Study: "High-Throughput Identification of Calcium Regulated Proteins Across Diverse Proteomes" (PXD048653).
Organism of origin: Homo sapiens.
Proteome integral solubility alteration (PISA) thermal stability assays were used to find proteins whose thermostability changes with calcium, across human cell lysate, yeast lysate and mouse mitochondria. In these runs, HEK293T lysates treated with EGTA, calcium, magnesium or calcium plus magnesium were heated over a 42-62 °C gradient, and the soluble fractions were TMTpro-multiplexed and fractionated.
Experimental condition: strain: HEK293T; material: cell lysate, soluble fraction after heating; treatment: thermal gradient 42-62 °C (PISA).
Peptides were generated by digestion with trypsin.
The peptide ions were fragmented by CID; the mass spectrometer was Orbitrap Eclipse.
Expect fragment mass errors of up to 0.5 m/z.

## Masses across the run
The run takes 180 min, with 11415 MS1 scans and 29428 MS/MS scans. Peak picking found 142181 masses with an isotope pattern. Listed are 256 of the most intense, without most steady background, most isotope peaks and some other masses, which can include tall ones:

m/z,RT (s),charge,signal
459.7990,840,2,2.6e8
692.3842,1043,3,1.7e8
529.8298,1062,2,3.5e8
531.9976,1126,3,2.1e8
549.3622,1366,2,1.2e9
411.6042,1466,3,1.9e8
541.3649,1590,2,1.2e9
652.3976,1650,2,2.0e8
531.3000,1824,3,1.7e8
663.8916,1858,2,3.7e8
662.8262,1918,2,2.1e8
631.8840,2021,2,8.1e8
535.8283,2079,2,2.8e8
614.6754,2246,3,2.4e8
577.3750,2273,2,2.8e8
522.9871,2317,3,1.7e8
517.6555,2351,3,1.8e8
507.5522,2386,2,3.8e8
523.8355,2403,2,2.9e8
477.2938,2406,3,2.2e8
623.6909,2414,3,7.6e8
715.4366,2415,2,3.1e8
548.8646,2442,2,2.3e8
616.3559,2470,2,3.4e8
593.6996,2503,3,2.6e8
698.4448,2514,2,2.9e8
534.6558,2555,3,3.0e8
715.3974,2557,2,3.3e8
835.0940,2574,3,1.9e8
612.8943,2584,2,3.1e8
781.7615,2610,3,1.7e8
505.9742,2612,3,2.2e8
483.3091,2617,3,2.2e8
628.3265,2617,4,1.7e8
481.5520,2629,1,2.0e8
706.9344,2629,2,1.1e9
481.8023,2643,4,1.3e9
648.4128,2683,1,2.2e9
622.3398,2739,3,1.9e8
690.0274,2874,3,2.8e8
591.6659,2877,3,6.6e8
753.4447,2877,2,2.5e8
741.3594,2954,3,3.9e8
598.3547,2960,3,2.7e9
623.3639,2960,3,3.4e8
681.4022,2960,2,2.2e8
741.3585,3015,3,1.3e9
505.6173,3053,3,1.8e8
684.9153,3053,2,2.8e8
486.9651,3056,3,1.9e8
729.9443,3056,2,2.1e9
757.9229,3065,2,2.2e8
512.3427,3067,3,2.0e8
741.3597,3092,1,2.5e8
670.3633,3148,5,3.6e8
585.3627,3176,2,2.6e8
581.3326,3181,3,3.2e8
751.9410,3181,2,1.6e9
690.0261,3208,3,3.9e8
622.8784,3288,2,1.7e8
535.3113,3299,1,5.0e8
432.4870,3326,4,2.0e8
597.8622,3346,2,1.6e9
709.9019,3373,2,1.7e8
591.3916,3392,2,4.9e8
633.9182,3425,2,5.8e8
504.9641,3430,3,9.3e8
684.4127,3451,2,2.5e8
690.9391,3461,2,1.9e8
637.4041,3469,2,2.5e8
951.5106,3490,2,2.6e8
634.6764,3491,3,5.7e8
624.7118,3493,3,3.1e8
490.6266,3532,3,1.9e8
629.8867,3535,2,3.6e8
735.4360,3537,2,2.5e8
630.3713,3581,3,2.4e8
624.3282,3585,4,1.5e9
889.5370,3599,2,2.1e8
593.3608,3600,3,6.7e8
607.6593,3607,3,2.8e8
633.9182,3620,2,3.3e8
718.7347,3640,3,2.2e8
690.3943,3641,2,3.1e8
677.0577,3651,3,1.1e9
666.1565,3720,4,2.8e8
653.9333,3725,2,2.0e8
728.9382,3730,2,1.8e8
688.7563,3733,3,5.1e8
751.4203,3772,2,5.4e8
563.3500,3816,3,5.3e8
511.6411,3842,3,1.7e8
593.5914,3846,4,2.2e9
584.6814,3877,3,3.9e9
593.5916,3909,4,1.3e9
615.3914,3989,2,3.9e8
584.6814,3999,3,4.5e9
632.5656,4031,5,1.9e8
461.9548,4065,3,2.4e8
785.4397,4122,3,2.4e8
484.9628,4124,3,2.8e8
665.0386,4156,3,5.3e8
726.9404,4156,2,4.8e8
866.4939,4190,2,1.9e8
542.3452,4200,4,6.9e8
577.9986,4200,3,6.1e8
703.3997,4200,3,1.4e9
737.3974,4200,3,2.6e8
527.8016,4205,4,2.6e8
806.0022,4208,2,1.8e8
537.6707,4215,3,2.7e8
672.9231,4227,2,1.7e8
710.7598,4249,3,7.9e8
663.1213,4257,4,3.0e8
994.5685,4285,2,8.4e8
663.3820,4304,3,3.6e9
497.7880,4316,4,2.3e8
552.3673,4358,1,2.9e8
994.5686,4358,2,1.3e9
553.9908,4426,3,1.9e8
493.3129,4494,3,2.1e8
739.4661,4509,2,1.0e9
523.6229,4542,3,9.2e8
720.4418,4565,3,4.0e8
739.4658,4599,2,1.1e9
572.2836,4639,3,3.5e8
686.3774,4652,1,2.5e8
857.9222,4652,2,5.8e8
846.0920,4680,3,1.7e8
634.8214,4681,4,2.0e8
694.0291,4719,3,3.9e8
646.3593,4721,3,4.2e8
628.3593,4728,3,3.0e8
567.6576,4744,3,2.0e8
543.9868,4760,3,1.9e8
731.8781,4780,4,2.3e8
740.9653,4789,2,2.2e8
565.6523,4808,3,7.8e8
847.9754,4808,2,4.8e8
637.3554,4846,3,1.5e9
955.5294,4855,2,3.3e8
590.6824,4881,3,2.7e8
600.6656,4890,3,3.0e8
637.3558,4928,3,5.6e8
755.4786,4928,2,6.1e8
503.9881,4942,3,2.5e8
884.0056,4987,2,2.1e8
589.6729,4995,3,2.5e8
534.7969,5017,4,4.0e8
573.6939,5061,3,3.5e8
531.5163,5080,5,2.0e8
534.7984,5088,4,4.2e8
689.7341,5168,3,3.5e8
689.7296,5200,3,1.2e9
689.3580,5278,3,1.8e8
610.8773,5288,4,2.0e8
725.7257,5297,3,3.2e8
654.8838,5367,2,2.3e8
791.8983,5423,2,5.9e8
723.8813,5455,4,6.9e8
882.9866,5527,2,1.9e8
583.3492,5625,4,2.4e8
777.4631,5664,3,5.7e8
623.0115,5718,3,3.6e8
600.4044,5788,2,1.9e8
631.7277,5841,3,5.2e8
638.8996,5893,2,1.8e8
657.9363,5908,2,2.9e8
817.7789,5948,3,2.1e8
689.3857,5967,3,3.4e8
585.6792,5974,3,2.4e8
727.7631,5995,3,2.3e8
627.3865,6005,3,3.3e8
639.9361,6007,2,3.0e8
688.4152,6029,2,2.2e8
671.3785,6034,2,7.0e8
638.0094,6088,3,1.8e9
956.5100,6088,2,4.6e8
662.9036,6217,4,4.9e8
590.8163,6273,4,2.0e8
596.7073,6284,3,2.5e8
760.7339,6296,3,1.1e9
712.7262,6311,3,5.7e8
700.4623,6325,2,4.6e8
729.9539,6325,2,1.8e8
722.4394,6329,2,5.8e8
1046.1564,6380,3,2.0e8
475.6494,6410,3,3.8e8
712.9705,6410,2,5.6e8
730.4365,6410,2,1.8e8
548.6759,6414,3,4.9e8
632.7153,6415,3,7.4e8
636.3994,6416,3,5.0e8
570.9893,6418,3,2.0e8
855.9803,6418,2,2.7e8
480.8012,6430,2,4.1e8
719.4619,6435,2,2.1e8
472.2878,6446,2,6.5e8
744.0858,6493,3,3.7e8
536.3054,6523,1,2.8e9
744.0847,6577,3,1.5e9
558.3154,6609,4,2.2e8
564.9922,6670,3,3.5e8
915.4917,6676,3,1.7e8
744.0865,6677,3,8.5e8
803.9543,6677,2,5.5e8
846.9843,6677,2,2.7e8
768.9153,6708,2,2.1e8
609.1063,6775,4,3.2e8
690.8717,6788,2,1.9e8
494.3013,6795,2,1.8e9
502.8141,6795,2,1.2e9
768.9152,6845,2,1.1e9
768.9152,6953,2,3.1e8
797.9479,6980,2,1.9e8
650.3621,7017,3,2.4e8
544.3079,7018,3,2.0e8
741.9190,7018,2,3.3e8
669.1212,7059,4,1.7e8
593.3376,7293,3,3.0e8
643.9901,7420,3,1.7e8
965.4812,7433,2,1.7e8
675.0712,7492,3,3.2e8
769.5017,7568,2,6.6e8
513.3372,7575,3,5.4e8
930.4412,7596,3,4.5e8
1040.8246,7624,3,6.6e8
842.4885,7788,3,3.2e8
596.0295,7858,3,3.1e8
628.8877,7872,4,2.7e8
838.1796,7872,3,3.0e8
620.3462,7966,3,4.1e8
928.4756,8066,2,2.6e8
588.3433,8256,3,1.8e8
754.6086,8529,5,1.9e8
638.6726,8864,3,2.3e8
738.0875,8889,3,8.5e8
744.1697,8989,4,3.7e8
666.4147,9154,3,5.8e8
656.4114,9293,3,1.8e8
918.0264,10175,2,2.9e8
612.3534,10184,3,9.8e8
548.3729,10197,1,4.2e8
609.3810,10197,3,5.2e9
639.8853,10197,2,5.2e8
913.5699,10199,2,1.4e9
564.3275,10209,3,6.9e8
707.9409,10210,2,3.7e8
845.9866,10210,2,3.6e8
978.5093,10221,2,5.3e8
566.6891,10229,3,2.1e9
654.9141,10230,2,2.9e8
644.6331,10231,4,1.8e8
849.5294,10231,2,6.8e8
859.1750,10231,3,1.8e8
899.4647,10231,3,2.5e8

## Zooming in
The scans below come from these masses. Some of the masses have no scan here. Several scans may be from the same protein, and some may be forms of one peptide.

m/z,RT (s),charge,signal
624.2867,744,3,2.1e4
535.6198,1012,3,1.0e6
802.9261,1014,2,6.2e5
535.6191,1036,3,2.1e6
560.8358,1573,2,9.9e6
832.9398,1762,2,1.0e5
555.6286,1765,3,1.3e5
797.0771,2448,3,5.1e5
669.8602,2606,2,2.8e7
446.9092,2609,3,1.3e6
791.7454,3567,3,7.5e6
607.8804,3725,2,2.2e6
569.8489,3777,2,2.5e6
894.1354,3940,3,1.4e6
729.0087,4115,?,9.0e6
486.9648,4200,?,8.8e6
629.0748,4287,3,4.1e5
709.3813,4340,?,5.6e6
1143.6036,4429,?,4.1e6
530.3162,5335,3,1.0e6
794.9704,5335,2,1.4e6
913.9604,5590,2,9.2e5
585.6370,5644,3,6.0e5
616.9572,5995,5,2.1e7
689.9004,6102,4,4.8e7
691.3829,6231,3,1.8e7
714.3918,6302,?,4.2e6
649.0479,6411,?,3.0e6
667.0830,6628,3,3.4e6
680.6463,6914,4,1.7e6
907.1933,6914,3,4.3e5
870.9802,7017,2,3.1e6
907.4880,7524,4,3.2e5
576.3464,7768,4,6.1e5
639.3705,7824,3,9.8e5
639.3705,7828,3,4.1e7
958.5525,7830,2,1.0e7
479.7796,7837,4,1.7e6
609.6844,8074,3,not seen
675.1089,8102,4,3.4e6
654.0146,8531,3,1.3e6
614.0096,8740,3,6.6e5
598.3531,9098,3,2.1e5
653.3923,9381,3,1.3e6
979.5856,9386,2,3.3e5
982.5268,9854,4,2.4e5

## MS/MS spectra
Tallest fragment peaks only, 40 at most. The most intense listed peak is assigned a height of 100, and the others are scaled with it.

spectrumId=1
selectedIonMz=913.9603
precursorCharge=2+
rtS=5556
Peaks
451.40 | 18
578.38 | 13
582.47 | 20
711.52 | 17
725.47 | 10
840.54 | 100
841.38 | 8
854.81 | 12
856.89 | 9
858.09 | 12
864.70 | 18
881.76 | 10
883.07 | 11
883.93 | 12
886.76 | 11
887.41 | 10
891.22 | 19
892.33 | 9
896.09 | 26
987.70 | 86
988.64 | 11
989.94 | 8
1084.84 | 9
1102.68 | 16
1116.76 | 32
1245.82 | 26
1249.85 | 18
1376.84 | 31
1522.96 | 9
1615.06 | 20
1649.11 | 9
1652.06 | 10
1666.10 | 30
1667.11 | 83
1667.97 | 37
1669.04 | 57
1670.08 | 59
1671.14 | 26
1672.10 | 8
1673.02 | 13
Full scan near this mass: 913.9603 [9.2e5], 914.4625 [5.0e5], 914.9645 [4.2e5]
ID: [+304.2071]-MRM[+15.9949]TM[+15.9949]EEMK[+304.2071]
Assignment confidence: tentative, 40%
Could also be: [+304.2071]-M[+15.9949]RM[+15.9949]TMEEMK[+304.2071] - speculative, 35%; [+304.2071]-M[+15.9949]RMTM[+15.9949]EEMK[+304.2071] - speculative, 20%
The doubt is over which residue is modified.
Protein: Programmed cell death protein 10 (PDCD10, Q9BUL8)
Ion assignments (top candidate): 451.40 y1 | 582.47 y2 | 711.52 y3 or a3 | 840.54 y4 | 841.38 y4 13C | 987.70 y5 | 988.64 y5 13C | 1116.76 b6 | 1245.82 b7 | 1376.84 b8

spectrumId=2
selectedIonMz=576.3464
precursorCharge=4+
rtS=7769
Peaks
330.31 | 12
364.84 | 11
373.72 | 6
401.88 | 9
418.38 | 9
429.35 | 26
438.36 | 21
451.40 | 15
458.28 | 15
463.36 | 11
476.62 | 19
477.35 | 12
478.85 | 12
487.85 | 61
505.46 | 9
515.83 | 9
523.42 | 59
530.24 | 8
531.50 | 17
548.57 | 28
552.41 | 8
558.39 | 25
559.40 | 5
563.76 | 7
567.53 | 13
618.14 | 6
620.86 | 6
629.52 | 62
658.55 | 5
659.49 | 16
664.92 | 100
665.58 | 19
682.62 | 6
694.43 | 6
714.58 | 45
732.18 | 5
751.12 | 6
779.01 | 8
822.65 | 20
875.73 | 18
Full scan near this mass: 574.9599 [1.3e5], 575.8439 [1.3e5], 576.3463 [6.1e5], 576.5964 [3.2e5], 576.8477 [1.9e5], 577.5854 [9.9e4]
ID: [+304.2071]-LIQSEVALNDLHLTK[+304.2071]
Assignment confidence: firm, 99%
Protein: Thyroid receptor-interacting protein 11 (TRIP11, Q15643)
Ion assignments: 401.88 y4 2+ | 418.38 b1 | 451.40 y1 | 487.85 b6 2+ | 523.42 b7 2+ | 531.50 b2 | 552.41 y2 | 629.52 y8 2+ | 659.49 b3 | 664.92 y9 2+ | 665.58 y3 | 694.43 b10 2+ | 714.58 y10 2+ | 751.12 b11 2+ | 779.01 y11 2+ | 822.65 y12 2+ | 875.73 b5

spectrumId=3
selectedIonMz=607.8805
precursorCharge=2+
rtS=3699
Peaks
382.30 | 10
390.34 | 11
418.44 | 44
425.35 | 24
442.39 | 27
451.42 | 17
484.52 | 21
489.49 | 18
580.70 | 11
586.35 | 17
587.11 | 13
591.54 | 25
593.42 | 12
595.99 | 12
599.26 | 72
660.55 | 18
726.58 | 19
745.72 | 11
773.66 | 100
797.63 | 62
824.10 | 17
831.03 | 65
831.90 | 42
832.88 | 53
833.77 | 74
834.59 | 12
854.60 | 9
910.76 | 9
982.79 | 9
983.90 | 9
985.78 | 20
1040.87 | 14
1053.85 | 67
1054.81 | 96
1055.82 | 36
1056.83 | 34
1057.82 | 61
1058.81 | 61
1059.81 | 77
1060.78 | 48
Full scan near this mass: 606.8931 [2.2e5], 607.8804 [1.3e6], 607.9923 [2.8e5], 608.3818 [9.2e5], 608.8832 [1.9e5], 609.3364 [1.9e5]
ID: [+304.2071]-LANGLPLGR
Assignment confidence: firm, 99%
Protein: DNA-directed RNA polymerase III subunit RPC5 (POLR3E, Q9NVU0)
Ion assignments: 418.44 b1 | 425.35 y4-NH3 | 442.39 y4 | 489.49 b2 | 599.26 prec-H2O 2+ | 660.55 b4 | 726.58 y7 | 773.66 b5 | 797.63 y8 | 1040.87 b8

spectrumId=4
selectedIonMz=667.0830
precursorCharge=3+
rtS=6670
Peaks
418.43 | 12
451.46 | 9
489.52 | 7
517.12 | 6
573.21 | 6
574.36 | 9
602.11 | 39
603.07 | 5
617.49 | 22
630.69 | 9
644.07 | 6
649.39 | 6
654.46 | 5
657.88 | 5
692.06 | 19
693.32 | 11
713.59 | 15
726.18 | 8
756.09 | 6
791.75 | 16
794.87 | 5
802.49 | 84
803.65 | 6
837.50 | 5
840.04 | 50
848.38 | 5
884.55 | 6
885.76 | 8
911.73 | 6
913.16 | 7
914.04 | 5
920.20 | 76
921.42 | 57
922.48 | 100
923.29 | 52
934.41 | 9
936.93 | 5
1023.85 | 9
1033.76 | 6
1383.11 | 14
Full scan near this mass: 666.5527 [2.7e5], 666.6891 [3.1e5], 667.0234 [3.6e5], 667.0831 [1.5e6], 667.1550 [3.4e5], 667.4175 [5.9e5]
ID: [+304.2071]-LAQPYVGVFLK[+304.2071]R
Assignment confidence: good, 90%
Protein: Lon protease homolog, mitochondrial (LONP1, P36776)
Ion assignments: 418.43 b1 | 489.52 b2 | 617.49 b3 | 692.06 y9 2+ | 756.09 y10 2+ | 791.75 y11 2+ | 913.16 b11 2+ | 1023.85 y6 | 1033.76 b7 | 1383.11 y9

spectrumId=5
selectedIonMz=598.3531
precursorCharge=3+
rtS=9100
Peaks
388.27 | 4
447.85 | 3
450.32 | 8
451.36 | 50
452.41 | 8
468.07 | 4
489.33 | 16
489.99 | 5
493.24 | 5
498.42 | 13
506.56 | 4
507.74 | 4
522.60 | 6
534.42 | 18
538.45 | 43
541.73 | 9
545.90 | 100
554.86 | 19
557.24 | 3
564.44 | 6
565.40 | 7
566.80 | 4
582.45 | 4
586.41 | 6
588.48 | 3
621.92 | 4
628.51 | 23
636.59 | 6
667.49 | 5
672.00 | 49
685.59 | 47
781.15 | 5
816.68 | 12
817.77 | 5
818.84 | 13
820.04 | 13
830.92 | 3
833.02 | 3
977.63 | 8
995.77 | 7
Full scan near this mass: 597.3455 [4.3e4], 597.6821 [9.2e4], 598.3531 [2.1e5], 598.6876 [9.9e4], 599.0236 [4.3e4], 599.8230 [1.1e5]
ID: [+304.2071]-NASGFLTIFSK[+304.2071]
Assignment confidence: firm, 99%
Protein: Cytoplasmic dynein 2 heavy chain 1 (DYNC2H1, Q8NCM8)
Ion assignments: 447.85 b6 2+ | 450.32 y5 2+ | 451.36 y1 | 452.41 y1 13C | 489.33 b7-H2O 2+ | 538.45 y2 | 545.90 b8-H2O 2+ | 554.86 b8 2+ | 628.51 b9 2+ | 667.49 y3-H2O | 672.00 b10 2+ | 685.59 y3 | 977.63 b7-H2O

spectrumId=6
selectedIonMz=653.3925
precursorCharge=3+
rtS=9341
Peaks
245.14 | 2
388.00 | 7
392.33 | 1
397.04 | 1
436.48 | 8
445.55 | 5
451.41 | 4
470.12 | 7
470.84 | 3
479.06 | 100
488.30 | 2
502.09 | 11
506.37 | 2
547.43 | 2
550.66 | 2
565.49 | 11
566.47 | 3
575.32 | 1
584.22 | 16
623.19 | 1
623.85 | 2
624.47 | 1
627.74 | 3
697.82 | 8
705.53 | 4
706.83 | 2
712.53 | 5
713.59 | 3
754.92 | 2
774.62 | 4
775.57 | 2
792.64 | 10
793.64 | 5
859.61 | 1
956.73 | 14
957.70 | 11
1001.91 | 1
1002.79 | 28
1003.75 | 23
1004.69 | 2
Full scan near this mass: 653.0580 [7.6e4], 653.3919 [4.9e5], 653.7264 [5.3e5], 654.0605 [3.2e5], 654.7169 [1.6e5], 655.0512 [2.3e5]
ID: [+304.2071]-SITVSPIPFFNK[+304.2071]
Assignment confidence: firm, 99%
Protein: Auxilin (DNAJC6, O75061)
Ion assignments: 392.33 b1 | 436.48 b6-H2O 2+ | 445.55 b6 2+ | 451.41 y1 | 479.06 y5 2+ | 502.09 b7 2+ | 550.66 b8 2+ | 565.49 y2 | 566.47 y2 13C | 584.22 y7 2+ | 627.74 y8 2+ | 697.82 b10 2+ | 705.53 b4 | 712.53 y3 | 774.62 b5-H2O | 775.57 b5-H2O 13C | 792.64 b5 | 793.64 b5 13C | 859.61 y4 | 956.73 y5 | 1002.79 b7

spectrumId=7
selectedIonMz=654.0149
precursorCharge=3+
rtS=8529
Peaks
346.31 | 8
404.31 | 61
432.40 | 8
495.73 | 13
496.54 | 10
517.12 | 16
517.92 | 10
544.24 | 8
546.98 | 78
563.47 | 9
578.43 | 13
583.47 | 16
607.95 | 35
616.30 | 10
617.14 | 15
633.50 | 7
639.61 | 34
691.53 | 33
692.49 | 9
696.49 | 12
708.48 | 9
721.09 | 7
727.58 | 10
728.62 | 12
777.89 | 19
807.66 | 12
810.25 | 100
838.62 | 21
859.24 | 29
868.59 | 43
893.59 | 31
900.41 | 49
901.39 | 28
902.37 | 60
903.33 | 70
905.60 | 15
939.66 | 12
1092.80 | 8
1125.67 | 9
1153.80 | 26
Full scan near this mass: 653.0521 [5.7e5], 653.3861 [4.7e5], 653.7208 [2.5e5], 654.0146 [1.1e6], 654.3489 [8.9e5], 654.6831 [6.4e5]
ID: [+304.2071]-MFLGDAVDVFETRR
Assignment confidence: firm, 99%
Protein: Nucleoporin p58/p45 (NUP58, Q9BVL2)
Ion assignments: 404.31 y6 2+ | 432.40 y3 | 546.98 y9 2+ | 583.47 b2 | 691.53 b10-H2O 2+ or y5-NH3 | 696.49 b3 | 708.48 y5 | 807.66 y6 | 868.59 b5 | 893.59 b13 2+ | 905.60 y7-NH3 | 939.66 b6 | 1092.80 y9 | 1153.80 b8

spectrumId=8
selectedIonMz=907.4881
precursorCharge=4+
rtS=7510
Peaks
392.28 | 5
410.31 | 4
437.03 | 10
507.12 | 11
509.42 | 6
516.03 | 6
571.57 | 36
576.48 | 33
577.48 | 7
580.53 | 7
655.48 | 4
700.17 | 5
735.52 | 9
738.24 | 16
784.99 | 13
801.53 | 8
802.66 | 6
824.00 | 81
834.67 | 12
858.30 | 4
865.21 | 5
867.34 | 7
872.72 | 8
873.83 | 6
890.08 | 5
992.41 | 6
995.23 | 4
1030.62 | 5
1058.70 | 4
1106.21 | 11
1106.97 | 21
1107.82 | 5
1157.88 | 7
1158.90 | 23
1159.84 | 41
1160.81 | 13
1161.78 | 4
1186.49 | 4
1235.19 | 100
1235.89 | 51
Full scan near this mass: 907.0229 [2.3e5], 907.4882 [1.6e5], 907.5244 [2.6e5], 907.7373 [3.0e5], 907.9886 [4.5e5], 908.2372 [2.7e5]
ID: [+304.2071]-SLAPQAGTEPC[+57.0215]PPEAAAC[+57.0215]LLGGSK[+304.2071]PVNLGR
Assignment confidence: good, 90%
Protein: Cation-independent mannose-6-phosphate receptor (IGF2R, P11717)
Ion assignments: 392.28 b1 | 437.03 b6 2+ | 576.48 b3 | 577.48 b3 13C | 738.24 y19 3+ | 801.53 b5 | 872.72 b6 | 1030.62 b8 | 1106.21 y19 2+ | 1157.88 y8-NH3 | 1159.84 b9 | 1160.81 b9 13C | 1186.49 y20 2+

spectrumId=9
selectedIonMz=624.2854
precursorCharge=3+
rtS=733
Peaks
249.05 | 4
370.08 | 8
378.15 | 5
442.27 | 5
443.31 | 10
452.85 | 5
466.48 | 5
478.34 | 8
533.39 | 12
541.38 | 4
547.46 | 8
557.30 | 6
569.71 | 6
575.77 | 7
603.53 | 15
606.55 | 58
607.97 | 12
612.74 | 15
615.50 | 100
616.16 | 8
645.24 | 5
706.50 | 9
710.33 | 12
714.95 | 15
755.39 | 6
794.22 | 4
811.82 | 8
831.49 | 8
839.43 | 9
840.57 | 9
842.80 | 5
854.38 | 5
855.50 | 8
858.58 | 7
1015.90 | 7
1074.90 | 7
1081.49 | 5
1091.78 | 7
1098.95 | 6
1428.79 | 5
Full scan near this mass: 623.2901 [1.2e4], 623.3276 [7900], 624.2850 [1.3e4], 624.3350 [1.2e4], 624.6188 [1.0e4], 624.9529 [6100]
ID: no peptide assigned

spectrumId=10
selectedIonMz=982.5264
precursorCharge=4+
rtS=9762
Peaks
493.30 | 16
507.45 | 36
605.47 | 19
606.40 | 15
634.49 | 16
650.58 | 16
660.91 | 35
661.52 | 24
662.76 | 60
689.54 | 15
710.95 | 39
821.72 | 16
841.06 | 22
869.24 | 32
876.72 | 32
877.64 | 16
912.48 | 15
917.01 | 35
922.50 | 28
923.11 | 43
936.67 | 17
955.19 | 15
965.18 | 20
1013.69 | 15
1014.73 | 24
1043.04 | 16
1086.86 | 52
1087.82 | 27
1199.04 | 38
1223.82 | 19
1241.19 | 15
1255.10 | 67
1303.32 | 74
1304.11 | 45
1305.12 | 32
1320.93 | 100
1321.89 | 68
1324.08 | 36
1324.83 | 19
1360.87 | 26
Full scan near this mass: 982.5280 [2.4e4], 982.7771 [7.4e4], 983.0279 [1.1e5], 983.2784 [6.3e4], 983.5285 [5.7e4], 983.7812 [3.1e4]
ID: [+304.2071]-QC[+57.0215]IVAHPVNPPYYIPLVELVPHPETAPTTVDR
Assignment confidence: good, 90%
Protein: Lambda-crystallin homolog (CRYL1, Q9Y2S2)
Ion assignments: 507.45 b6 2+ | 605.47 b8 2+ | 662.76 b9 2+ | 689.54 b3-NH3 | 841.06 b12 2+ | 869.24 y23 3+ | 876.72 b5 | 877.64 b5 13C | 1013.69 b6 | 1043.04 y19 2+ | 1086.86 y10 | 1087.82 y10 13C | 1223.82 y11 | 1255.10 b19 2+ | 1320.93 y12 | 1321.89 y12 13C | 1324.08 b9

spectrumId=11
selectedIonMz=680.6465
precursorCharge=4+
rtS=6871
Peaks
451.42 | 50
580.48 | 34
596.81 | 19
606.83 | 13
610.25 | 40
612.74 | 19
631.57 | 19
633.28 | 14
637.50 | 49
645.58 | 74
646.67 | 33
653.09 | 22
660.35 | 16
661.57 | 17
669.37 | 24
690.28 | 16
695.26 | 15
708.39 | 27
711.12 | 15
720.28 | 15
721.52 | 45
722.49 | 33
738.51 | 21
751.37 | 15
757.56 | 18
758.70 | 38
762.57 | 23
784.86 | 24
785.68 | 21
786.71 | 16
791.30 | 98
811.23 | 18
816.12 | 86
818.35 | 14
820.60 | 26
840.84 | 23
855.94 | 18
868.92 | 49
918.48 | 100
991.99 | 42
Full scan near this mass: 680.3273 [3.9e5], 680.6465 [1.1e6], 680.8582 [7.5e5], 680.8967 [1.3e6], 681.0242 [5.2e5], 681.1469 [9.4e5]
ID: [+304.2071]-INIPPPSVNRTEIVFTGEK[+304.2071]
Assignment confidence: good, 90%
Protein: Vigilin (HDLBP, Q00341)
Ion assignments: 451.42 y1 | 580.48 y2 | 637.50 y3 | 645.58 b3 | 646.67 b3 13C | 660.35 y15 3+ | 738.51 y4 | 868.92 b13 2+ | 918.48 b14 2+ | 991.99 b15 2+

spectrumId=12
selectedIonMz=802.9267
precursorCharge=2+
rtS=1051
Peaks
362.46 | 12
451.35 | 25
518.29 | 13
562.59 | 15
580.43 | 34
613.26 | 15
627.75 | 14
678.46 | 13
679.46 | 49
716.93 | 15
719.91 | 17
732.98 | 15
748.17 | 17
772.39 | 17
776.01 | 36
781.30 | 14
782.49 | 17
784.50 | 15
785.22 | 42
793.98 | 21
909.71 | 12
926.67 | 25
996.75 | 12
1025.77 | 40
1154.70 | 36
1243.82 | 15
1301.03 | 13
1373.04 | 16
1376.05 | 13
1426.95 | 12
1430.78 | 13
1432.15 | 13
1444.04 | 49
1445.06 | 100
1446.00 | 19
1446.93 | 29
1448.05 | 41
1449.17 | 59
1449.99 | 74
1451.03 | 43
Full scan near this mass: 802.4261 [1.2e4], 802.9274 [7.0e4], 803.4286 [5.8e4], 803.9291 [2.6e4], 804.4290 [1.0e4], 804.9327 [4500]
ID: [+304.2071]-GSC[+57.0215]STEVEK[+304.2071]
Assignment confidence: firm, 99%
Protein: V-type proton ATPase subunit G 1 (ATP6V1G1, O75348)
Ion assignments: 362.46 b1 | 451.35 y1 | 562.59 y2-H2O | 580.43 y2 | 678.46 b4-H2O | 679.46 y3 | 793.98 prec-H2O 2+ | 909.71 y5 | 926.67 b6 | 996.75 y6 | 1025.77 b7 | 1154.70 b8 | 1243.82 y8

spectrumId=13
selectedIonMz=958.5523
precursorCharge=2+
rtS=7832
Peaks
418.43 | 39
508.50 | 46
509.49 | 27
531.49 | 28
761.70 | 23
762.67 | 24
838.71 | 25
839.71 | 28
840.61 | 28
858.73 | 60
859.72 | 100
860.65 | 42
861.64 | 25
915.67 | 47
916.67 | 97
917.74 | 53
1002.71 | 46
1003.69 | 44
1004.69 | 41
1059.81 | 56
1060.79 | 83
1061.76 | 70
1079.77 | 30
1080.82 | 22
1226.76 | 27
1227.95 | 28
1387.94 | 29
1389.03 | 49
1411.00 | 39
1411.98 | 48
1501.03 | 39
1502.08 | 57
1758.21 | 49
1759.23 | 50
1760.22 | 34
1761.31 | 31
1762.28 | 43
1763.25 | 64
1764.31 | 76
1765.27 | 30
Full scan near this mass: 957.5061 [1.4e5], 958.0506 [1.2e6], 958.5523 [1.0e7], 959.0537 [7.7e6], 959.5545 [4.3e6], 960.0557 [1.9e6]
ID: [+304.2071]-ILC[+57.0215]FYGPPGVGK[+304.2071]
Assignment confidence: good, 90%
Protein: Lon protease homolog, mitochondrial (LONP1, P36776)
Ion assignments: 418.43 b1 | 508.50 y2 | 531.49 b2 | 761.70 y5 | 838.71 b4 | 840.61 y6-H2O | 858.73 y6 | 915.67 y7

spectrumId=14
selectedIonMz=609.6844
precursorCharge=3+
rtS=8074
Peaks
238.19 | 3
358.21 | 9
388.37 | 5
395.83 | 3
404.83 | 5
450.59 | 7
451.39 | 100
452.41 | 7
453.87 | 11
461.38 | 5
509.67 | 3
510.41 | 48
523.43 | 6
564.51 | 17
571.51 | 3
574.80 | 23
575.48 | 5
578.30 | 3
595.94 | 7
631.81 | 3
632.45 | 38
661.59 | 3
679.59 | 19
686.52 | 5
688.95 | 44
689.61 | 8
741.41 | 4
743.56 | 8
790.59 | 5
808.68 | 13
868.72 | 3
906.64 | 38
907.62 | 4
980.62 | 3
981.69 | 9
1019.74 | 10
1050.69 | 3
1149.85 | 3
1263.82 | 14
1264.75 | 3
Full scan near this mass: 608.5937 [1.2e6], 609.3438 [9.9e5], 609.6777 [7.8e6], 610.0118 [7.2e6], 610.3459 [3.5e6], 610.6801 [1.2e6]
ID: [+304.2071]-LSTEGNLEDLK[+304.2071]
Assignment confidence: firm, 99%
Protein: Adhesion G protein-coupled receptor L3 (ADGRL3, Q9HAR2)
Ion assignments: 404.83 y4 2+ | 451.39 y1 | 453.87 b6 2+ | 461.38 y5 2+ | 510.41 b7 2+ | 564.51 y2 | 574.80 b8 2+ | 632.45 b9 2+ | 661.59 y3-H2O | 679.59 y3 | 688.95 b10 2+ | 790.59 y4-H2O | 808.68 y4 | 906.64 b6 | 907.62 b6 13C | 1019.74 b7 | 1263.82 b9 | 1264.75 b9 13C

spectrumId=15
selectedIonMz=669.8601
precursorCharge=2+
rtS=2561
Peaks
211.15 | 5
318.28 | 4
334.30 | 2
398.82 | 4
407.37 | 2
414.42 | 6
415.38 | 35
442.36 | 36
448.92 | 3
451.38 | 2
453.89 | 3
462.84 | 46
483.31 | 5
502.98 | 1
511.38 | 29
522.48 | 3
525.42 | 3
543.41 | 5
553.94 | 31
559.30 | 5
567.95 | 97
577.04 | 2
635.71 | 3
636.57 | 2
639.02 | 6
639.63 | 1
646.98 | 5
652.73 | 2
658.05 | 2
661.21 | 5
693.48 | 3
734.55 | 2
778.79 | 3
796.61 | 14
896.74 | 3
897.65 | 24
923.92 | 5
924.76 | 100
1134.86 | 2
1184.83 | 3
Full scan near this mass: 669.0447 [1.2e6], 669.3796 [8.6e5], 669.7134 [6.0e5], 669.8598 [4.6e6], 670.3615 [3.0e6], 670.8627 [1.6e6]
ID: [+304.2071]-HPQEQPLW
Assignment confidence: firm, 99%
Protein: Proline-rich protein 4 (PRR4, Q16378)
Ion assignments: 318.28 y2 | 398.82 b4 2+ | 414.42 a1 | 415.38 y3 | 442.36 b1 | 462.84 b5 2+ | 511.38 a2 or b6 2+ | 525.42 y4-H2O | 543.41 y4 | 567.95 b7 2+ | 661.21 prec-H2O 2+ | 796.61 b4 | 897.65 y7 | 924.76 b5 | 1134.86 b7

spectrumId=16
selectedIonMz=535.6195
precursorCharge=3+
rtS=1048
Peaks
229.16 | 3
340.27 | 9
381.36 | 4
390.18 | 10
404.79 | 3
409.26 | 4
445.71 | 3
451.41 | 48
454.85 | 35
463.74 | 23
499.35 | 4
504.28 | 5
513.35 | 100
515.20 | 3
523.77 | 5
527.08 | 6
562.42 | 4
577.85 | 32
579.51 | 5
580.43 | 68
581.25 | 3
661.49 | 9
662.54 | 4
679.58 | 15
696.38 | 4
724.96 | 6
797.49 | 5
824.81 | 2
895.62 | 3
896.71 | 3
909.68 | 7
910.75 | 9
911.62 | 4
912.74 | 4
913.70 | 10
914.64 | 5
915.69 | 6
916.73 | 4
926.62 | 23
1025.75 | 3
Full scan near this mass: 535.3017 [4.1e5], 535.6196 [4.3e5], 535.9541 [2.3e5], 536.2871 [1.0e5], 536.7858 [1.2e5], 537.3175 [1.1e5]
Same neutral mass as scan 12, at another charge and at about the same time. The peaks in common include scan 12's b6, y1, y2, y3 and y5.
ID: [+304.2071]-GSC[+57.0215]STEVEK[+304.2071]
Assignment confidence: firm, 99%
Protein: V-type proton ATPase subunit G 1 (ATP6V1G1, O75348)
Ion assignments: 390.18 b5-H2O 2+ | 404.79 y4 2+ | 451.41 y1 | 454.85 b6-H2O 2+ or y5 2+ | 463.74 b6 2+ | 513.35 b7 2+ | 562.42 y2-H2O | 577.85 b8 2+ | 580.43 y2 | 581.25 y2 13C | 661.49 y3-H2O | 679.58 y3 | 696.38 b4 | 797.49 b5 | 909.68 y5 | 926.62 b6

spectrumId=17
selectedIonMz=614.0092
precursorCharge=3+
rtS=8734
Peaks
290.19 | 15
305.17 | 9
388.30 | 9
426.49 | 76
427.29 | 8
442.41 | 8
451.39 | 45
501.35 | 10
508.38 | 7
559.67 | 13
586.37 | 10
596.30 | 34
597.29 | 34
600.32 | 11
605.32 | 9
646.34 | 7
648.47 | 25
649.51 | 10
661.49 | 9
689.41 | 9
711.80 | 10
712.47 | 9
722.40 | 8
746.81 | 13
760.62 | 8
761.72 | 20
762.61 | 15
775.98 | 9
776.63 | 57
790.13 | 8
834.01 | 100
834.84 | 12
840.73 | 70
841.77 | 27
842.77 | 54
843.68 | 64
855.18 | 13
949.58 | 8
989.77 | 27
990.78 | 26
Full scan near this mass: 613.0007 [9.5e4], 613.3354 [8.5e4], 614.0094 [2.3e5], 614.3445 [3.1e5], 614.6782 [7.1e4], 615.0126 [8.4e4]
ID: [+304.2071]-LTELLDLYREDR
Assignment confidence: firm, 98%
Protein: Protein virilizer homolog (VIRMA, Q69YN4)
Ion assignments: 290.19 y2 | 426.49 y6 2+ | 501.35 b2-H2O | 597.29 y9 2+ | 648.47 b3 | 649.51 b3 13C | 661.49 y10 2+ | 711.80 b9 2+ or y11 2+ | 761.72 b4 | 775.98 b10 2+ | 949.58 y7-NH3 | 989.77 b6

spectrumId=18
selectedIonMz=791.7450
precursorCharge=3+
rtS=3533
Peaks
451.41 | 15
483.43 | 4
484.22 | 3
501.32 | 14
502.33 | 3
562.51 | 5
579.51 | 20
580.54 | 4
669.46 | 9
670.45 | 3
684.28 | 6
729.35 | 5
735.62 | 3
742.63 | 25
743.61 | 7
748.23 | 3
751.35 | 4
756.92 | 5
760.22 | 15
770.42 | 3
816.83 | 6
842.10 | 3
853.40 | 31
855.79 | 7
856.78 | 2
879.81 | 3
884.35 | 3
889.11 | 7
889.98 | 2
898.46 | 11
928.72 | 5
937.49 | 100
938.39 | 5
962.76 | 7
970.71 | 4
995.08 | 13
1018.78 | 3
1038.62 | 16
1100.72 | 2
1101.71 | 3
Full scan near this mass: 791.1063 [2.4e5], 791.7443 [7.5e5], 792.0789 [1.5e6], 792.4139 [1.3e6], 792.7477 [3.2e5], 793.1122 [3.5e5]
ID: LGQSDPAPLQHQMDIYQK[+304.2071]
Assignment confidence: firm, 99%
Protein: Transketolase (TKT, P29401)
Ion assignments: 451.41 y1 | 483.43 b5-H2O | 501.32 b5 | 502.33 b5 13C | 562.51 y2-NH3 | 579.51 y2 | 580.54 y2 13C | 669.46 b7 | 670.45 b7 13C | 742.63 y3 | 743.61 y3 13C | 760.22 b14 2+ | 853.40 y11 2+ | 855.79 y4 | 856.78 y4 13C | 937.49 y13 2+ | 970.71 y5 | 1101.71 y6

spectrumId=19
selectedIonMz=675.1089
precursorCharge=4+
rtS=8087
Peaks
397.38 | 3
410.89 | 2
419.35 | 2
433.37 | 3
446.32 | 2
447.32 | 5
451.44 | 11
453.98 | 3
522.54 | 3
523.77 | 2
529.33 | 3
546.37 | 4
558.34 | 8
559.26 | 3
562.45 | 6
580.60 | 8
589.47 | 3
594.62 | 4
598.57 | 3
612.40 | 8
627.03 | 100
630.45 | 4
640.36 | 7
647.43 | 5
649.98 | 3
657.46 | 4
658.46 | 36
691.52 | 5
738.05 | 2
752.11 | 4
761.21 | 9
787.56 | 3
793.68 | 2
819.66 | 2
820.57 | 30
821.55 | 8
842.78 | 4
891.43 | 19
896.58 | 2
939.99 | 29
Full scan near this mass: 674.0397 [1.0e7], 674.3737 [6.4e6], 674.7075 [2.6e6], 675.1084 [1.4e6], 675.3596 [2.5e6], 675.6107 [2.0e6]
ID: [+304.2071]-GAEEEPPPPLQAVLVADSFDRR
Assignment confidence: good, 90%
Protein: Translation initiation factor eIF2B subunit epsilon (EIF2B5, Q13144)
Ion assignments: 433.37 b2 | 446.32 y3 | 562.45 b3 | 627.03 y17 3+ | 691.52 b4 | 761.21 b12 2+ | 820.57 b5 | 821.55 b5 13C | 842.78 y15 2+ | 891.43 y16 2+ | 939.99 y17 2+

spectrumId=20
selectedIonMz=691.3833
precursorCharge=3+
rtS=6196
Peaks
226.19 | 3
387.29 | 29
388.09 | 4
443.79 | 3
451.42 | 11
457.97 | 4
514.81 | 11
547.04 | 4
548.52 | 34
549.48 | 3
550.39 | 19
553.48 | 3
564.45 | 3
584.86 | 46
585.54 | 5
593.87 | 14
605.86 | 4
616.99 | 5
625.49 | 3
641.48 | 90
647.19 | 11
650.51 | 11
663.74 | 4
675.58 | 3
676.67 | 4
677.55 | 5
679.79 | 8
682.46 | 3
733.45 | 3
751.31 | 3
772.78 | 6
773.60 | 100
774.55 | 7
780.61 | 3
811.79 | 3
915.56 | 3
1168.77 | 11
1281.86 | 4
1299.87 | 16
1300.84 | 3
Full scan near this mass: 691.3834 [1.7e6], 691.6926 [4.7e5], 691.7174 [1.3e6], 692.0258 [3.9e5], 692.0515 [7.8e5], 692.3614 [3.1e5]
ID: [+304.2071]-C[+57.0215]SSEFLASLPQPK[+304.2071]
Assignment confidence: firm, 99%
Protein: Sedoheptulokinase (SHPK, Q9UHJ6)
Ion assignments: 226.19 y1 2+ | 387.29 y4 2+ | 451.42 y1 | 514.81 b6 2+ | 548.52 y2 | 549.48 y2 13C | 550.39 b7 2+ | 584.86 b8-H2O 2+ | 593.87 b8 2+ | 641.48 b9-H2O 2+ | 650.51 b9 2+ | 676.67 y3 | 773.60 y4 | 774.55 y4 13C | 811.79 b12 2+ | 915.56 b5 | 1168.77 b8-H2O | 1281.86 b9-H2O | 1299.87 b9 | 1300.84 b9 13C

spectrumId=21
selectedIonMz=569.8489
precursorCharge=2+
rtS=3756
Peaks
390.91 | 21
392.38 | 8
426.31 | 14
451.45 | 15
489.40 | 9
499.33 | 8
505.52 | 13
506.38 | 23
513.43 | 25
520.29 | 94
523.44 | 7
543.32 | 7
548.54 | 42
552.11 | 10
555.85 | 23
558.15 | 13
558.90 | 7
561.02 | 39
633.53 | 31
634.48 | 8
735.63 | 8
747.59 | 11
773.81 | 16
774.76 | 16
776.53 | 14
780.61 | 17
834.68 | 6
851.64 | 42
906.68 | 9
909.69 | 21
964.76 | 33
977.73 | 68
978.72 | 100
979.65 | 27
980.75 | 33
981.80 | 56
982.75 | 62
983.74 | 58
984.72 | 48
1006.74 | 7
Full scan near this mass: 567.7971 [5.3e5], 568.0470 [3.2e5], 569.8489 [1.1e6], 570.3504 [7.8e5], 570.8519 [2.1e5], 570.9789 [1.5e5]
ID: [+304.2071]-SIQFALR
Assignment confidence: firm, 98%
Protein: V-type proton ATPase 116 kDa subunit a 1 (ATP6V0A1, Q93050) (or a close relative)
Ion assignments: 392.38 b1 | 489.40 y4-NH3 | 505.52 b2 | 506.38 y4 | 561.02 prec-H2O 2+ | 633.53 b3 | 634.48 y5 | 747.59 y6 | 780.61 b4 | 834.68 b5-NH3 | 851.64 b5 | 964.76 b6

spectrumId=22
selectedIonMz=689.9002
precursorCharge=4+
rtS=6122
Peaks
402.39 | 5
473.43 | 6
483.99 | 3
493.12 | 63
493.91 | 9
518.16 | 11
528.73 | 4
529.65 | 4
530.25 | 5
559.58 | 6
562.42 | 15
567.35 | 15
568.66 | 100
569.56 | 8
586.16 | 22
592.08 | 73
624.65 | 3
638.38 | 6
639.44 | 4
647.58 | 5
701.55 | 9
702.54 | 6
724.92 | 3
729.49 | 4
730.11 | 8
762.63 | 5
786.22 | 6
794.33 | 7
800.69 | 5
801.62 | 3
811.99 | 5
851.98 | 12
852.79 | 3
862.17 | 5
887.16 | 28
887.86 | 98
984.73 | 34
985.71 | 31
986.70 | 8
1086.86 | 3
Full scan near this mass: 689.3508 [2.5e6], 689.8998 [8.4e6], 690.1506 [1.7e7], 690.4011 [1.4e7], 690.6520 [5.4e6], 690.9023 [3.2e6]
ID: [+304.2071]-K[+304.2071]ILATPPQEDAPSVDIANIR
Assignment confidence: firm, 99%
Protein: Transketolase (TKT, P29401)
Ion assignments: 402.39 y3 | 473.43 y4 | 493.12 y9 2+ | 518.16 b4 2+ | 528.73 y10 2+ | 568.66 b5 2+ | 586.16 y11 2+ | 701.55 y6 | 794.33 b9 2+ | 800.69 y7 | 801.62 y7 13C | 851.98 b10 2+ | 862.17 y16 2+ | 887.16 b11 2+ | 984.73 y9

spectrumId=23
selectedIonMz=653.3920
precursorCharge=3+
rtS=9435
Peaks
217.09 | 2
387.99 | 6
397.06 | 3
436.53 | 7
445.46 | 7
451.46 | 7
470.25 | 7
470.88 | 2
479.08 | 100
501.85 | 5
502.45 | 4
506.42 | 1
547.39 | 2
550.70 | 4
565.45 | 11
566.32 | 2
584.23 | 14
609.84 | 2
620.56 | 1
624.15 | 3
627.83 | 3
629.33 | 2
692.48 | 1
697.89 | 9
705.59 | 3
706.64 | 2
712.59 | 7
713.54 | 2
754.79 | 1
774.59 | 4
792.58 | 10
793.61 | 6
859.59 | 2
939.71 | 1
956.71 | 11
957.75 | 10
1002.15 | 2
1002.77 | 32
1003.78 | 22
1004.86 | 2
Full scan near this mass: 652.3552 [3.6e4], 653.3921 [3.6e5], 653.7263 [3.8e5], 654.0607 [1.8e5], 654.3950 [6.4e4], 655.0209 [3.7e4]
Same precursor as scan 6, but 2 min later. The peaks in common include scan 6's b10 2+, y1, y2, y3, y4, y5, y5 2+ and y7 2+.
ID: [+304.2071]-SITVSPIPFFNK[+304.2071]
Assignment confidence: firm, 99%
Protein: Auxilin (DNAJC6, O75061)
Ion assignments: 436.53 b6-H2O 2+ | 445.46 b6 2+ | 451.46 y1 | 479.08 y5 2+ | 501.85 b7 2+ | 550.70 b8 2+ | 565.45 y2 | 566.32 y2 13C | 584.23 y7 2+ | 624.15 b9 2+ | 697.89 b10 2+ | 705.59 b4 | 706.64 b4 13C | 712.59 y3 | 713.54 y3 13C | 774.59 b5-H2O | 792.58 b5 | 793.61 b5 13C | 859.59 y4 | 956.71 y5 | 1002.77 b7 | 1003.78 b7 13C

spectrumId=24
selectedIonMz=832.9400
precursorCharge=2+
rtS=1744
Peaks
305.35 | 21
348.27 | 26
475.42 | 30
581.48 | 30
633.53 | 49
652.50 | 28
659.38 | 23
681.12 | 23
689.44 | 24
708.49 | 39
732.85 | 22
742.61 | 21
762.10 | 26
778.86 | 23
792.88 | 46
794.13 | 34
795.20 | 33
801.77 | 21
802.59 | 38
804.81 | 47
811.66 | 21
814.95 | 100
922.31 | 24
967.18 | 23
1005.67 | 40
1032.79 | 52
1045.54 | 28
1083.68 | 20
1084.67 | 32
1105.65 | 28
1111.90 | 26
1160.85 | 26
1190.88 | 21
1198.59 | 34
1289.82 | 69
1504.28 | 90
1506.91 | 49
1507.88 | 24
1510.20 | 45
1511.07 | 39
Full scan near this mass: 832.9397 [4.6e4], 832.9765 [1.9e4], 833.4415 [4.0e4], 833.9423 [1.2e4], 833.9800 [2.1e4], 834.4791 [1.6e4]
ID: [+304.2071]-AVGQGC[+57.0215]VEIGSQR
Assignment confidence: good, 90%
Protein: Retinoblastoma-associated protein (RB1, P06400)
Ion assignments: 348.27 a1 | 475.42 b2 | 689.44 y6 | 1005.67 y9 | 1105.65 b8 | 1190.88 y11 or a9 | 1289.82 y12

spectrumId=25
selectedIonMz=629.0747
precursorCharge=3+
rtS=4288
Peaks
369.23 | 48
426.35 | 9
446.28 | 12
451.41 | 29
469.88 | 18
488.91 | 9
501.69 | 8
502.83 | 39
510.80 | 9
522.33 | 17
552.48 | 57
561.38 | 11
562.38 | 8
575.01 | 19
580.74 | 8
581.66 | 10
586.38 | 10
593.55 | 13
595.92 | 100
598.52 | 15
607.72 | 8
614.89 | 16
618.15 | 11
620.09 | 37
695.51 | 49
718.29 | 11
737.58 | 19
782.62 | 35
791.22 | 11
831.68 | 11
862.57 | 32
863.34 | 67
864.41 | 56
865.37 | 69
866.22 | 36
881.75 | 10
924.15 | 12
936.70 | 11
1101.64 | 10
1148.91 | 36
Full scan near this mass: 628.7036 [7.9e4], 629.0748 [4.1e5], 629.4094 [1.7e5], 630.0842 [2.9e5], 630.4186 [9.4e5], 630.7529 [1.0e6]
ID: [+304.2071]-K[+304.2071]PGIVSPFK[+304.2071]
Assignment confidence: firm, 99%
Protein: Cerebral cavernous malformations 2 protein (CCM2, Q9BSQ5)
Ion assignments: 369.23 b1 2+ | 451.41 y1 | 488.91 y6-H2O 2+ | 502.83 b4 2+ | 552.48 b5 2+ | 575.01 y8 2+ | 595.92 b6 2+ | 598.52 y2 | 695.51 y3 | 718.29 b8 2+ | 737.58 b1 | 782.62 y4 | 881.75 y5 | 1148.91 y8

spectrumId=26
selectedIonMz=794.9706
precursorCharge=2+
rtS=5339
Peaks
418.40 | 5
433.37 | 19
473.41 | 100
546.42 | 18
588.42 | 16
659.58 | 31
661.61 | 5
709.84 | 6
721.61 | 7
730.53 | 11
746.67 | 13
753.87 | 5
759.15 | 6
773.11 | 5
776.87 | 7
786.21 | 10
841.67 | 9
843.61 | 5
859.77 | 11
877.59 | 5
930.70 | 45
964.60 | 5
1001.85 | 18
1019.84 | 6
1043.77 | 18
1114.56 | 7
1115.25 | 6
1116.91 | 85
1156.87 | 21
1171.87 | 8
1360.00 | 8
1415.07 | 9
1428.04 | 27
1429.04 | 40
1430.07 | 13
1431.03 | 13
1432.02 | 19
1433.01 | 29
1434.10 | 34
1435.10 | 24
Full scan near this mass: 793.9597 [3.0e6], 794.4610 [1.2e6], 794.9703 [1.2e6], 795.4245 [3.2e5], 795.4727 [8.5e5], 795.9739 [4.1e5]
ID: [+304.2071]-QLLSLAAN[+0.9840]GIQR
Assignment confidence: firm, 98%
Protein: Nucleoporin p58/p45 (NUP58, Q9BVL2)
Ion assignments: 433.37 b1 | 473.41 y4 | 546.42 b2 | 588.42 y5 | 659.58 b3 or y6 | 730.53 y7 | 746.67 b4 | 786.21 prec-H2O 2+ | 841.67 b5-H2O | 843.61 y8 | 859.77 b5 | 930.70 y9 | 1001.85 b7 | 1043.77 y10 | 1116.91 b8 | 1156.87 y11 | 1415.07 b11

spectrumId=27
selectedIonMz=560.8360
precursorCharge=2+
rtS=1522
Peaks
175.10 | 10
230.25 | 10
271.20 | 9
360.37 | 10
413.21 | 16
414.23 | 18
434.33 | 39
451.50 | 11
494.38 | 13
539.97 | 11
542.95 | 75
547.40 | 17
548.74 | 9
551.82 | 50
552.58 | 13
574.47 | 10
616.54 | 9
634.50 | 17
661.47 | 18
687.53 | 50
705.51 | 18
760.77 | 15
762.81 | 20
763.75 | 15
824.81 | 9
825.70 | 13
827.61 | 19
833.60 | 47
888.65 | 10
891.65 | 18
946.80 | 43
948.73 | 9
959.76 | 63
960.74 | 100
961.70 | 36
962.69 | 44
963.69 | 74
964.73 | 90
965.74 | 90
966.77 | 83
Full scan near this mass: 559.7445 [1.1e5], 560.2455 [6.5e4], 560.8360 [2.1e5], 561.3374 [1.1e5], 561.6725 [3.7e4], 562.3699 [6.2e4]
ID: [+304.2071]-EISAQIR
Assignment confidence: fair, 75%
Could also be: [+304.2071]-ELSAQIR - speculative, 10%; something else - speculative, 15%
I/L variants: identical fragment masses.
Protein: C-1-tetrahydrofolate synthase, cytoplasmic (MTHFD1, P11586) (or a close relative)
Ion assignments (top candidate): 175.10 y1 | 271.20 y2-NH3 | 434.33 b1 | 547.40 b2 | 551.82 prec-H2O 2+ | 574.47 y5 | 616.54 b3-H2O | 634.50 b3 | 687.53 y6 | 705.51 b4 | 833.60 b5 | 946.80 b6

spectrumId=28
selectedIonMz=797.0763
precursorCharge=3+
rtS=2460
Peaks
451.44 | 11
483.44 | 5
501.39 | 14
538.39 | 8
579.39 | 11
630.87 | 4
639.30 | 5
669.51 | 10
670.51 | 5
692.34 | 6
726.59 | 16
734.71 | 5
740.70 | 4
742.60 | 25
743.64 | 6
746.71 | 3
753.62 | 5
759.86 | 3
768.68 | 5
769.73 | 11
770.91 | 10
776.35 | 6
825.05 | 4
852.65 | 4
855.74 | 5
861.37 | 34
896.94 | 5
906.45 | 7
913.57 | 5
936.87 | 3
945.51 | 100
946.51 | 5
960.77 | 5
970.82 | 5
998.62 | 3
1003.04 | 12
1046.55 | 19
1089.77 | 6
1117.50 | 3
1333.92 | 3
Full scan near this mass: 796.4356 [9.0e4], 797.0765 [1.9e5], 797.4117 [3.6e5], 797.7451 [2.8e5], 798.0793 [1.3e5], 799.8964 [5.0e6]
Compared with scan 18, the neutral mass is about 15.99 Da heavier. Shared peaks include that scan's b5, b7, y1, y2, y3, y4 and y5. Shifted by that mass, divided by the ion's charge: scan 18's y11 2+ to 861.37.
ID: LGQSDPAPLQHQM[+15.9949]DIYQK[+304.2071]
Assignment confidence: firm, 98%
Protein: Transketolase (TKT, P29401)
Ion assignments: 451.44 y1 | 483.44 b5-H2O | 501.39 b5 | 579.39 y2 | 669.51 b7 | 670.51 b7 13C | 742.60 y3 | 743.64 y3 13C | 855.74 y4 | 861.37 y11 2+ | 970.82 y5

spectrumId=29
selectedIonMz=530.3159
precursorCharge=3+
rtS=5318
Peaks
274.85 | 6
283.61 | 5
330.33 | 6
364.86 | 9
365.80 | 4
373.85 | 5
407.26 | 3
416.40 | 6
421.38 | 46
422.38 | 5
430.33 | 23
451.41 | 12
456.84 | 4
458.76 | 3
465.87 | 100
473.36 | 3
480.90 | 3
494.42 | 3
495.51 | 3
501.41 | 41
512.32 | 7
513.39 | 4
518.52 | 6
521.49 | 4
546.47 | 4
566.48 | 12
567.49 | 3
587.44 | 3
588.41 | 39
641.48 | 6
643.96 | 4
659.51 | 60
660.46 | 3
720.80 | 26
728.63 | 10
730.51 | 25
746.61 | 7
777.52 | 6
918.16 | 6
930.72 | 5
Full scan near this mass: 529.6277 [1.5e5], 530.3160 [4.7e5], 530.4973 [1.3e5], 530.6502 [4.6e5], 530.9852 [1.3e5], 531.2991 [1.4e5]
The same neutral mass as scan 26, at another charge and at about the same time. Shared peaks include scan 26's b2, b4, y4, y5 and y7.
ID: [+304.2071]-QLLSLAAN[+0.9840]GIQR
Assignment confidence: firm, 98%
Protein: Nucleoporin p58/p45 (NUP58, Q9BVL2)
Ion assignments: 416.40 y3 | 430.33 b5 2+ | 465.87 y9 2+ or b6 2+ | 473.36 y4 | 501.41 b7 2+ | 518.52 a2 | 546.47 b2 | 587.44 b9 2+ | 588.41 y5 | 643.96 b10 2+ | 659.51 y6 | 660.46 y6 13C | 728.63 b4-H2O | 730.51 y7 | 746.61 b4 | 930.72 b6

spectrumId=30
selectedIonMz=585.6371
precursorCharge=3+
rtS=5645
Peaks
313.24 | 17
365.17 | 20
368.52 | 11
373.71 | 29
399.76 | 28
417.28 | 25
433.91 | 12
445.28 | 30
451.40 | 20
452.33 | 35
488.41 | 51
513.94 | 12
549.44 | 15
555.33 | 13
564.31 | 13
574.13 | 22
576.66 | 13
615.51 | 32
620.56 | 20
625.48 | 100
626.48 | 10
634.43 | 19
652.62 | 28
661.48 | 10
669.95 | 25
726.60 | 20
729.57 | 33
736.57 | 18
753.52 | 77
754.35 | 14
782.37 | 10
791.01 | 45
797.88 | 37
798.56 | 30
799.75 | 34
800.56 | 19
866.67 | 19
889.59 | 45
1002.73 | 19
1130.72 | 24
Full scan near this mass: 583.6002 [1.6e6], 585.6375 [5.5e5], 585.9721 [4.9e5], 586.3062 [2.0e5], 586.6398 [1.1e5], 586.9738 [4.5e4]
ID: [+304.2071]-FYNC[+57.0215]LQHALER
Assignment confidence: firm, 99%
Protein: tRNA wybutosine-synthesizing protein 3 homolog (TYW3, Q6IPR3)
Ion assignments: 313.24 y5 2+ | 368.52 y6-H2O 2+ | 417.28 y3 | 433.91 y7 2+ | 452.33 b1 | 488.41 y4 | 513.94 y8 2+ | 615.51 b2 | 625.48 y5 | 626.48 y5 13C | 634.43 b7 2+ | 652.62 y10 2+ | 669.95 b8 2+ | 726.60 b9 2+ | 729.57 b3 | 736.57 y6-NH3 | 753.52 y6 | 754.35 y6 13C | 791.01 b10 2+ | 866.67 y7 | 889.59 b4 | 1002.73 b5 | 1130.72 b6

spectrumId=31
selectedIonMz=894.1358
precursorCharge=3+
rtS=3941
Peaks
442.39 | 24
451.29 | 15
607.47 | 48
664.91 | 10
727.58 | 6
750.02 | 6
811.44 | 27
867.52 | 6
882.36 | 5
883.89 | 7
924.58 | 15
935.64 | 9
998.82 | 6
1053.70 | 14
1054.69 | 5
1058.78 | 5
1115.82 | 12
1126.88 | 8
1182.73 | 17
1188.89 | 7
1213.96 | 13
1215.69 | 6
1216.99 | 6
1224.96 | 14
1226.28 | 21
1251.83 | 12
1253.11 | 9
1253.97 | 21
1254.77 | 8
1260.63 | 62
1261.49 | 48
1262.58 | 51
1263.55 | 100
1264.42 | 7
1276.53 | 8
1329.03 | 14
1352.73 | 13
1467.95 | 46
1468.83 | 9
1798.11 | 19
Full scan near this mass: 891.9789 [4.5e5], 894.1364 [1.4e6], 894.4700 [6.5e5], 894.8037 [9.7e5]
ID: [+304.2071]-SGC[+57.0215]SDLEEAVDSGADK[+304.2071]K[+304.2071]
Assignment confidence: firm, 99%
Protein: Golgi-specific brefeldin A-resistance guanine nucleotide exchange factor 1 (GBF1, Q92538)
Ion assignments: 442.39 y2 2+ | 451.29 y1 | 607.47 y6 2+ | 664.91 y7 2+ | 750.02 y9 2+ | 811.44 b5 | 883.89 y2 | 924.58 b6 | 935.64 y12 2+ | 998.82 y3 | 1053.70 b7 | 1054.69 b7 13C | 1115.82 b16 2+ | 1126.88 y5 | 1182.73 b8 | 1213.96 y6 | 1253.97 b9 | 1254.77 b9 13C | 1329.03 y7 | 1352.73 b10 | 1467.95 b11 | 1468.83 b11 13C | 1798.11 b15

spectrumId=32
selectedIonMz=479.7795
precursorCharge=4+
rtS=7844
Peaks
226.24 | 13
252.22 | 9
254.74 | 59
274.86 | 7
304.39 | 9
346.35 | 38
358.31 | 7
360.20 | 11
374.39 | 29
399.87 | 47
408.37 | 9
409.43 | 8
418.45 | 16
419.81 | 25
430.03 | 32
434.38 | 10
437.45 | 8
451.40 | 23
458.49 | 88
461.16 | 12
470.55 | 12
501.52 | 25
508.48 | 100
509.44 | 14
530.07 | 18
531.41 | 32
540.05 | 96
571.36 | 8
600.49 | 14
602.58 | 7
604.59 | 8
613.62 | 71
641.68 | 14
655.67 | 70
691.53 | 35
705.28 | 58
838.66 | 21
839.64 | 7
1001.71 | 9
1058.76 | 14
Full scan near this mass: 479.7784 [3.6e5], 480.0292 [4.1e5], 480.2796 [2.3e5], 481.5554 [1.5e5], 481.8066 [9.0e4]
Same neutral mass as scan 13, at another charge and at about the same time. Shared peaks include scan 13's b1, b2, b4 and y2.
ID: [+304.2071]-ILC[+57.0215]FYGPPGVGK[+304.2071]
Assignment confidence: firm, 99%
Protein: Lon protease homolog, mitochondrial (LONP1, P36776)
Ion assignments: 226.24 y1 2+ | 254.74 y2 2+ | 304.39 y3 2+ | 346.35 b3 2+ | 418.45 b1 | 430.03 y6 2+ | 434.38 y1-NH3 | 451.40 y1 | 458.49 y7 2+ | 501.52 b5 2+ | 508.48 y2 | 509.44 y2 13C | 530.07 b6 2+ | 531.41 b2 | 540.05 y8 2+ | 604.59 y9-H2O 2+ | 613.62 y9 2+ | 655.67 b9 2+ | 691.53 b3 | 705.28 b10 2+ | 838.66 b4 | 839.64 b4 13C | 1001.71 b5 | 1058.76 b6

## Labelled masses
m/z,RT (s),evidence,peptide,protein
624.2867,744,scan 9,unassigned,-
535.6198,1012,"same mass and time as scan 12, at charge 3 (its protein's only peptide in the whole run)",[+304.2071]-GSC[+57.0215]STEVEK[+304.2071],ATP6V1G1 (rests on one peptide)
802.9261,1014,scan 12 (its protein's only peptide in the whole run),[+304.2071]-GSC[+57.0215]STEVEK[+304.2071],ATP6V1G1 (rests on one peptide)
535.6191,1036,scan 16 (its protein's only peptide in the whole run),[+304.2071]-GSC[+57.0215]STEVEK[+304.2071],ATP6V1G1 (rests on one peptide)
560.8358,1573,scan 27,[+304.2071]-EISAQIR (I or L uncertain),MTHFD1 (or a close relative)
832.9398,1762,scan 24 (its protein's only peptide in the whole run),[+304.2071]-AVGQGC[+57.0215]VEIGSQR,RB1 (rests on one peptide)
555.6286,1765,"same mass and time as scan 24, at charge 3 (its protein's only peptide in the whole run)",[+304.2071]-AVGQGC[+57.0215]VEIGSQR,RB1 (rests on one peptide)
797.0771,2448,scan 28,LGQSDPAPLQHQM[+15.9949]DIYQK[+304.2071],TKT
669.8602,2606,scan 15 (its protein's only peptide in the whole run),[+304.2071]-HPQEQPLW,PRR4 (rests on one peptide)
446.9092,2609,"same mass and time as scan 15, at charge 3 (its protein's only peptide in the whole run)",[+304.2071]-HPQEQPLW,PRR4 (rests on one peptide)
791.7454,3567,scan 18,LGQSDPAPLQHQMDIYQK[+304.2071],TKT
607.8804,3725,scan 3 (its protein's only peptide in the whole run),[+304.2071]-LANGLPLGR,POLR3E (rests on one peptide)
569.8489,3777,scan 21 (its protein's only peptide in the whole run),[+304.2071]-SIQFALR,ATP6V0A1 (or a close relative) (rests on one peptide)
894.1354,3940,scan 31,[+304.2071]-SGC[+57.0215]SDLEEAVDSGADK[+304.2071]K[+304.2071],GBF1
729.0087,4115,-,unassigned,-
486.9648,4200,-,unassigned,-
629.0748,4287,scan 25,[+304.2071]-K[+304.2071]PGIVSPFK[+304.2071],CCM2
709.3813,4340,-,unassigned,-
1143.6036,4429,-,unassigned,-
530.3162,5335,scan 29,[+304.2071]-QLLSLAAN[+0.9840]GIQR,NUP58
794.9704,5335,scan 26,[+304.2071]-QLLSLAAN[+0.9840]GIQR,NUP58
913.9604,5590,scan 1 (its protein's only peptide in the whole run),[+304.2071]-MRM[+15.9949]TM[+15.9949]EEMK[+304.2071] (site uncertain),PDCD10 (rests on one peptide)
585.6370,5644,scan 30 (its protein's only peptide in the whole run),[+304.2071]-FYNC[+57.0215]LQHALER,TYW3 (rests on one peptide)
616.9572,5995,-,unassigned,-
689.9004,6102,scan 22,[+304.2071]-K[+304.2071]ILATPPQEDAPSVDIANIR,TKT
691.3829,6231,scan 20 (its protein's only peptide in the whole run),[+304.2071]-C[+57.0215]SSEFLASLPQPK[+304.2071],SHPK (rests on one peptide)
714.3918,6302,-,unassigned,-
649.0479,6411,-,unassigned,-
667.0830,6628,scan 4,[+304.2071]-LAQPYVGVFLK[+304.2071]R,LONP1
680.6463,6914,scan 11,[+304.2071]-INIPPPSVNRTEIVFTGEK[+304.2071],HDLBP
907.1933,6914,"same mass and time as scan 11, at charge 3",[+304.2071]-INIPPPSVNRTEIVFTGEK[+304.2071],HDLBP
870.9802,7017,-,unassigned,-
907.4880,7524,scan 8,[+304.2071]-SLAPQAGTEPC[+57.0215]PPEAAAC[+57.0215]LLGGSK[+304.2071]PVNLGR,IGF2R
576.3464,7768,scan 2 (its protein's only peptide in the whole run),[+304.2071]-LIQSEVALNDLHLTK[+304.2071],TRIP11 (rests on one peptide)
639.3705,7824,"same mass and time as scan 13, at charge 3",[+304.2071]-ILC[+57.0215]FYGPPGVGK[+304.2071],LONP1
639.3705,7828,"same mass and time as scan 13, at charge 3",[+304.2071]-ILC[+57.0215]FYGPPGVGK[+304.2071],LONP1
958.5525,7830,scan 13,[+304.2071]-ILC[+57.0215]FYGPPGVGK[+304.2071],LONP1
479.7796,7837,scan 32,[+304.2071]-ILC[+57.0215]FYGPPGVGK[+304.2071],LONP1
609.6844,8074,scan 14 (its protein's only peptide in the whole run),[+304.2071]-LSTEGNLEDLK[+304.2071],ADGRL3 (rests on one peptide)
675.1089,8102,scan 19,[+304.2071]-GAEEEPPPPLQAVLVADSFDRR,EIF2B5
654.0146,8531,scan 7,[+304.2071]-MFLGDAVDVFETRR,NUP58
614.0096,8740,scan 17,[+304.2071]-LTELLDLYREDR,VIRMA
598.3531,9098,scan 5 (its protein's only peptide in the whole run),[+304.2071]-NASGFLTIFSK[+304.2071],DYNC2H1 (rests on one peptide)
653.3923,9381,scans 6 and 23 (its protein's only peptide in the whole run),[+304.2071]-SITVSPIPFFNK[+304.2071],DNAJC6 (rests on one peptide)
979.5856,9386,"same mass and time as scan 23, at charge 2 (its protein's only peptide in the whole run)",[+304.2071]-SITVSPIPFFNK[+304.2071],DNAJC6 (rests on one peptide)
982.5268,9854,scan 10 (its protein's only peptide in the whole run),[+304.2071]-QC[+57.0215]IVAHPVNPPYYIPLVELVPHPETAPTTVDR,CRYL1 (rests on one peptide)

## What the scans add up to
- Scans 4, 13 and 32: 2 peptides of Lon protease homolog, mitochondrial (LONP1, P36776). These scans cover residues 159-170 and 518-529 of its 959 residues.
- Scans 7, 26 and 29: 2 peptides of Nucleoporin p58/p45 (NUP58, Q9BVL2). These scans cover residues 292-303 and 423-436 of its 599 residues.
- Scans 18, 22 and 28: 2 peptides of Transketolase (TKT, P29401). These scans cover residues 187-204 and 283-302 of its 623 residues.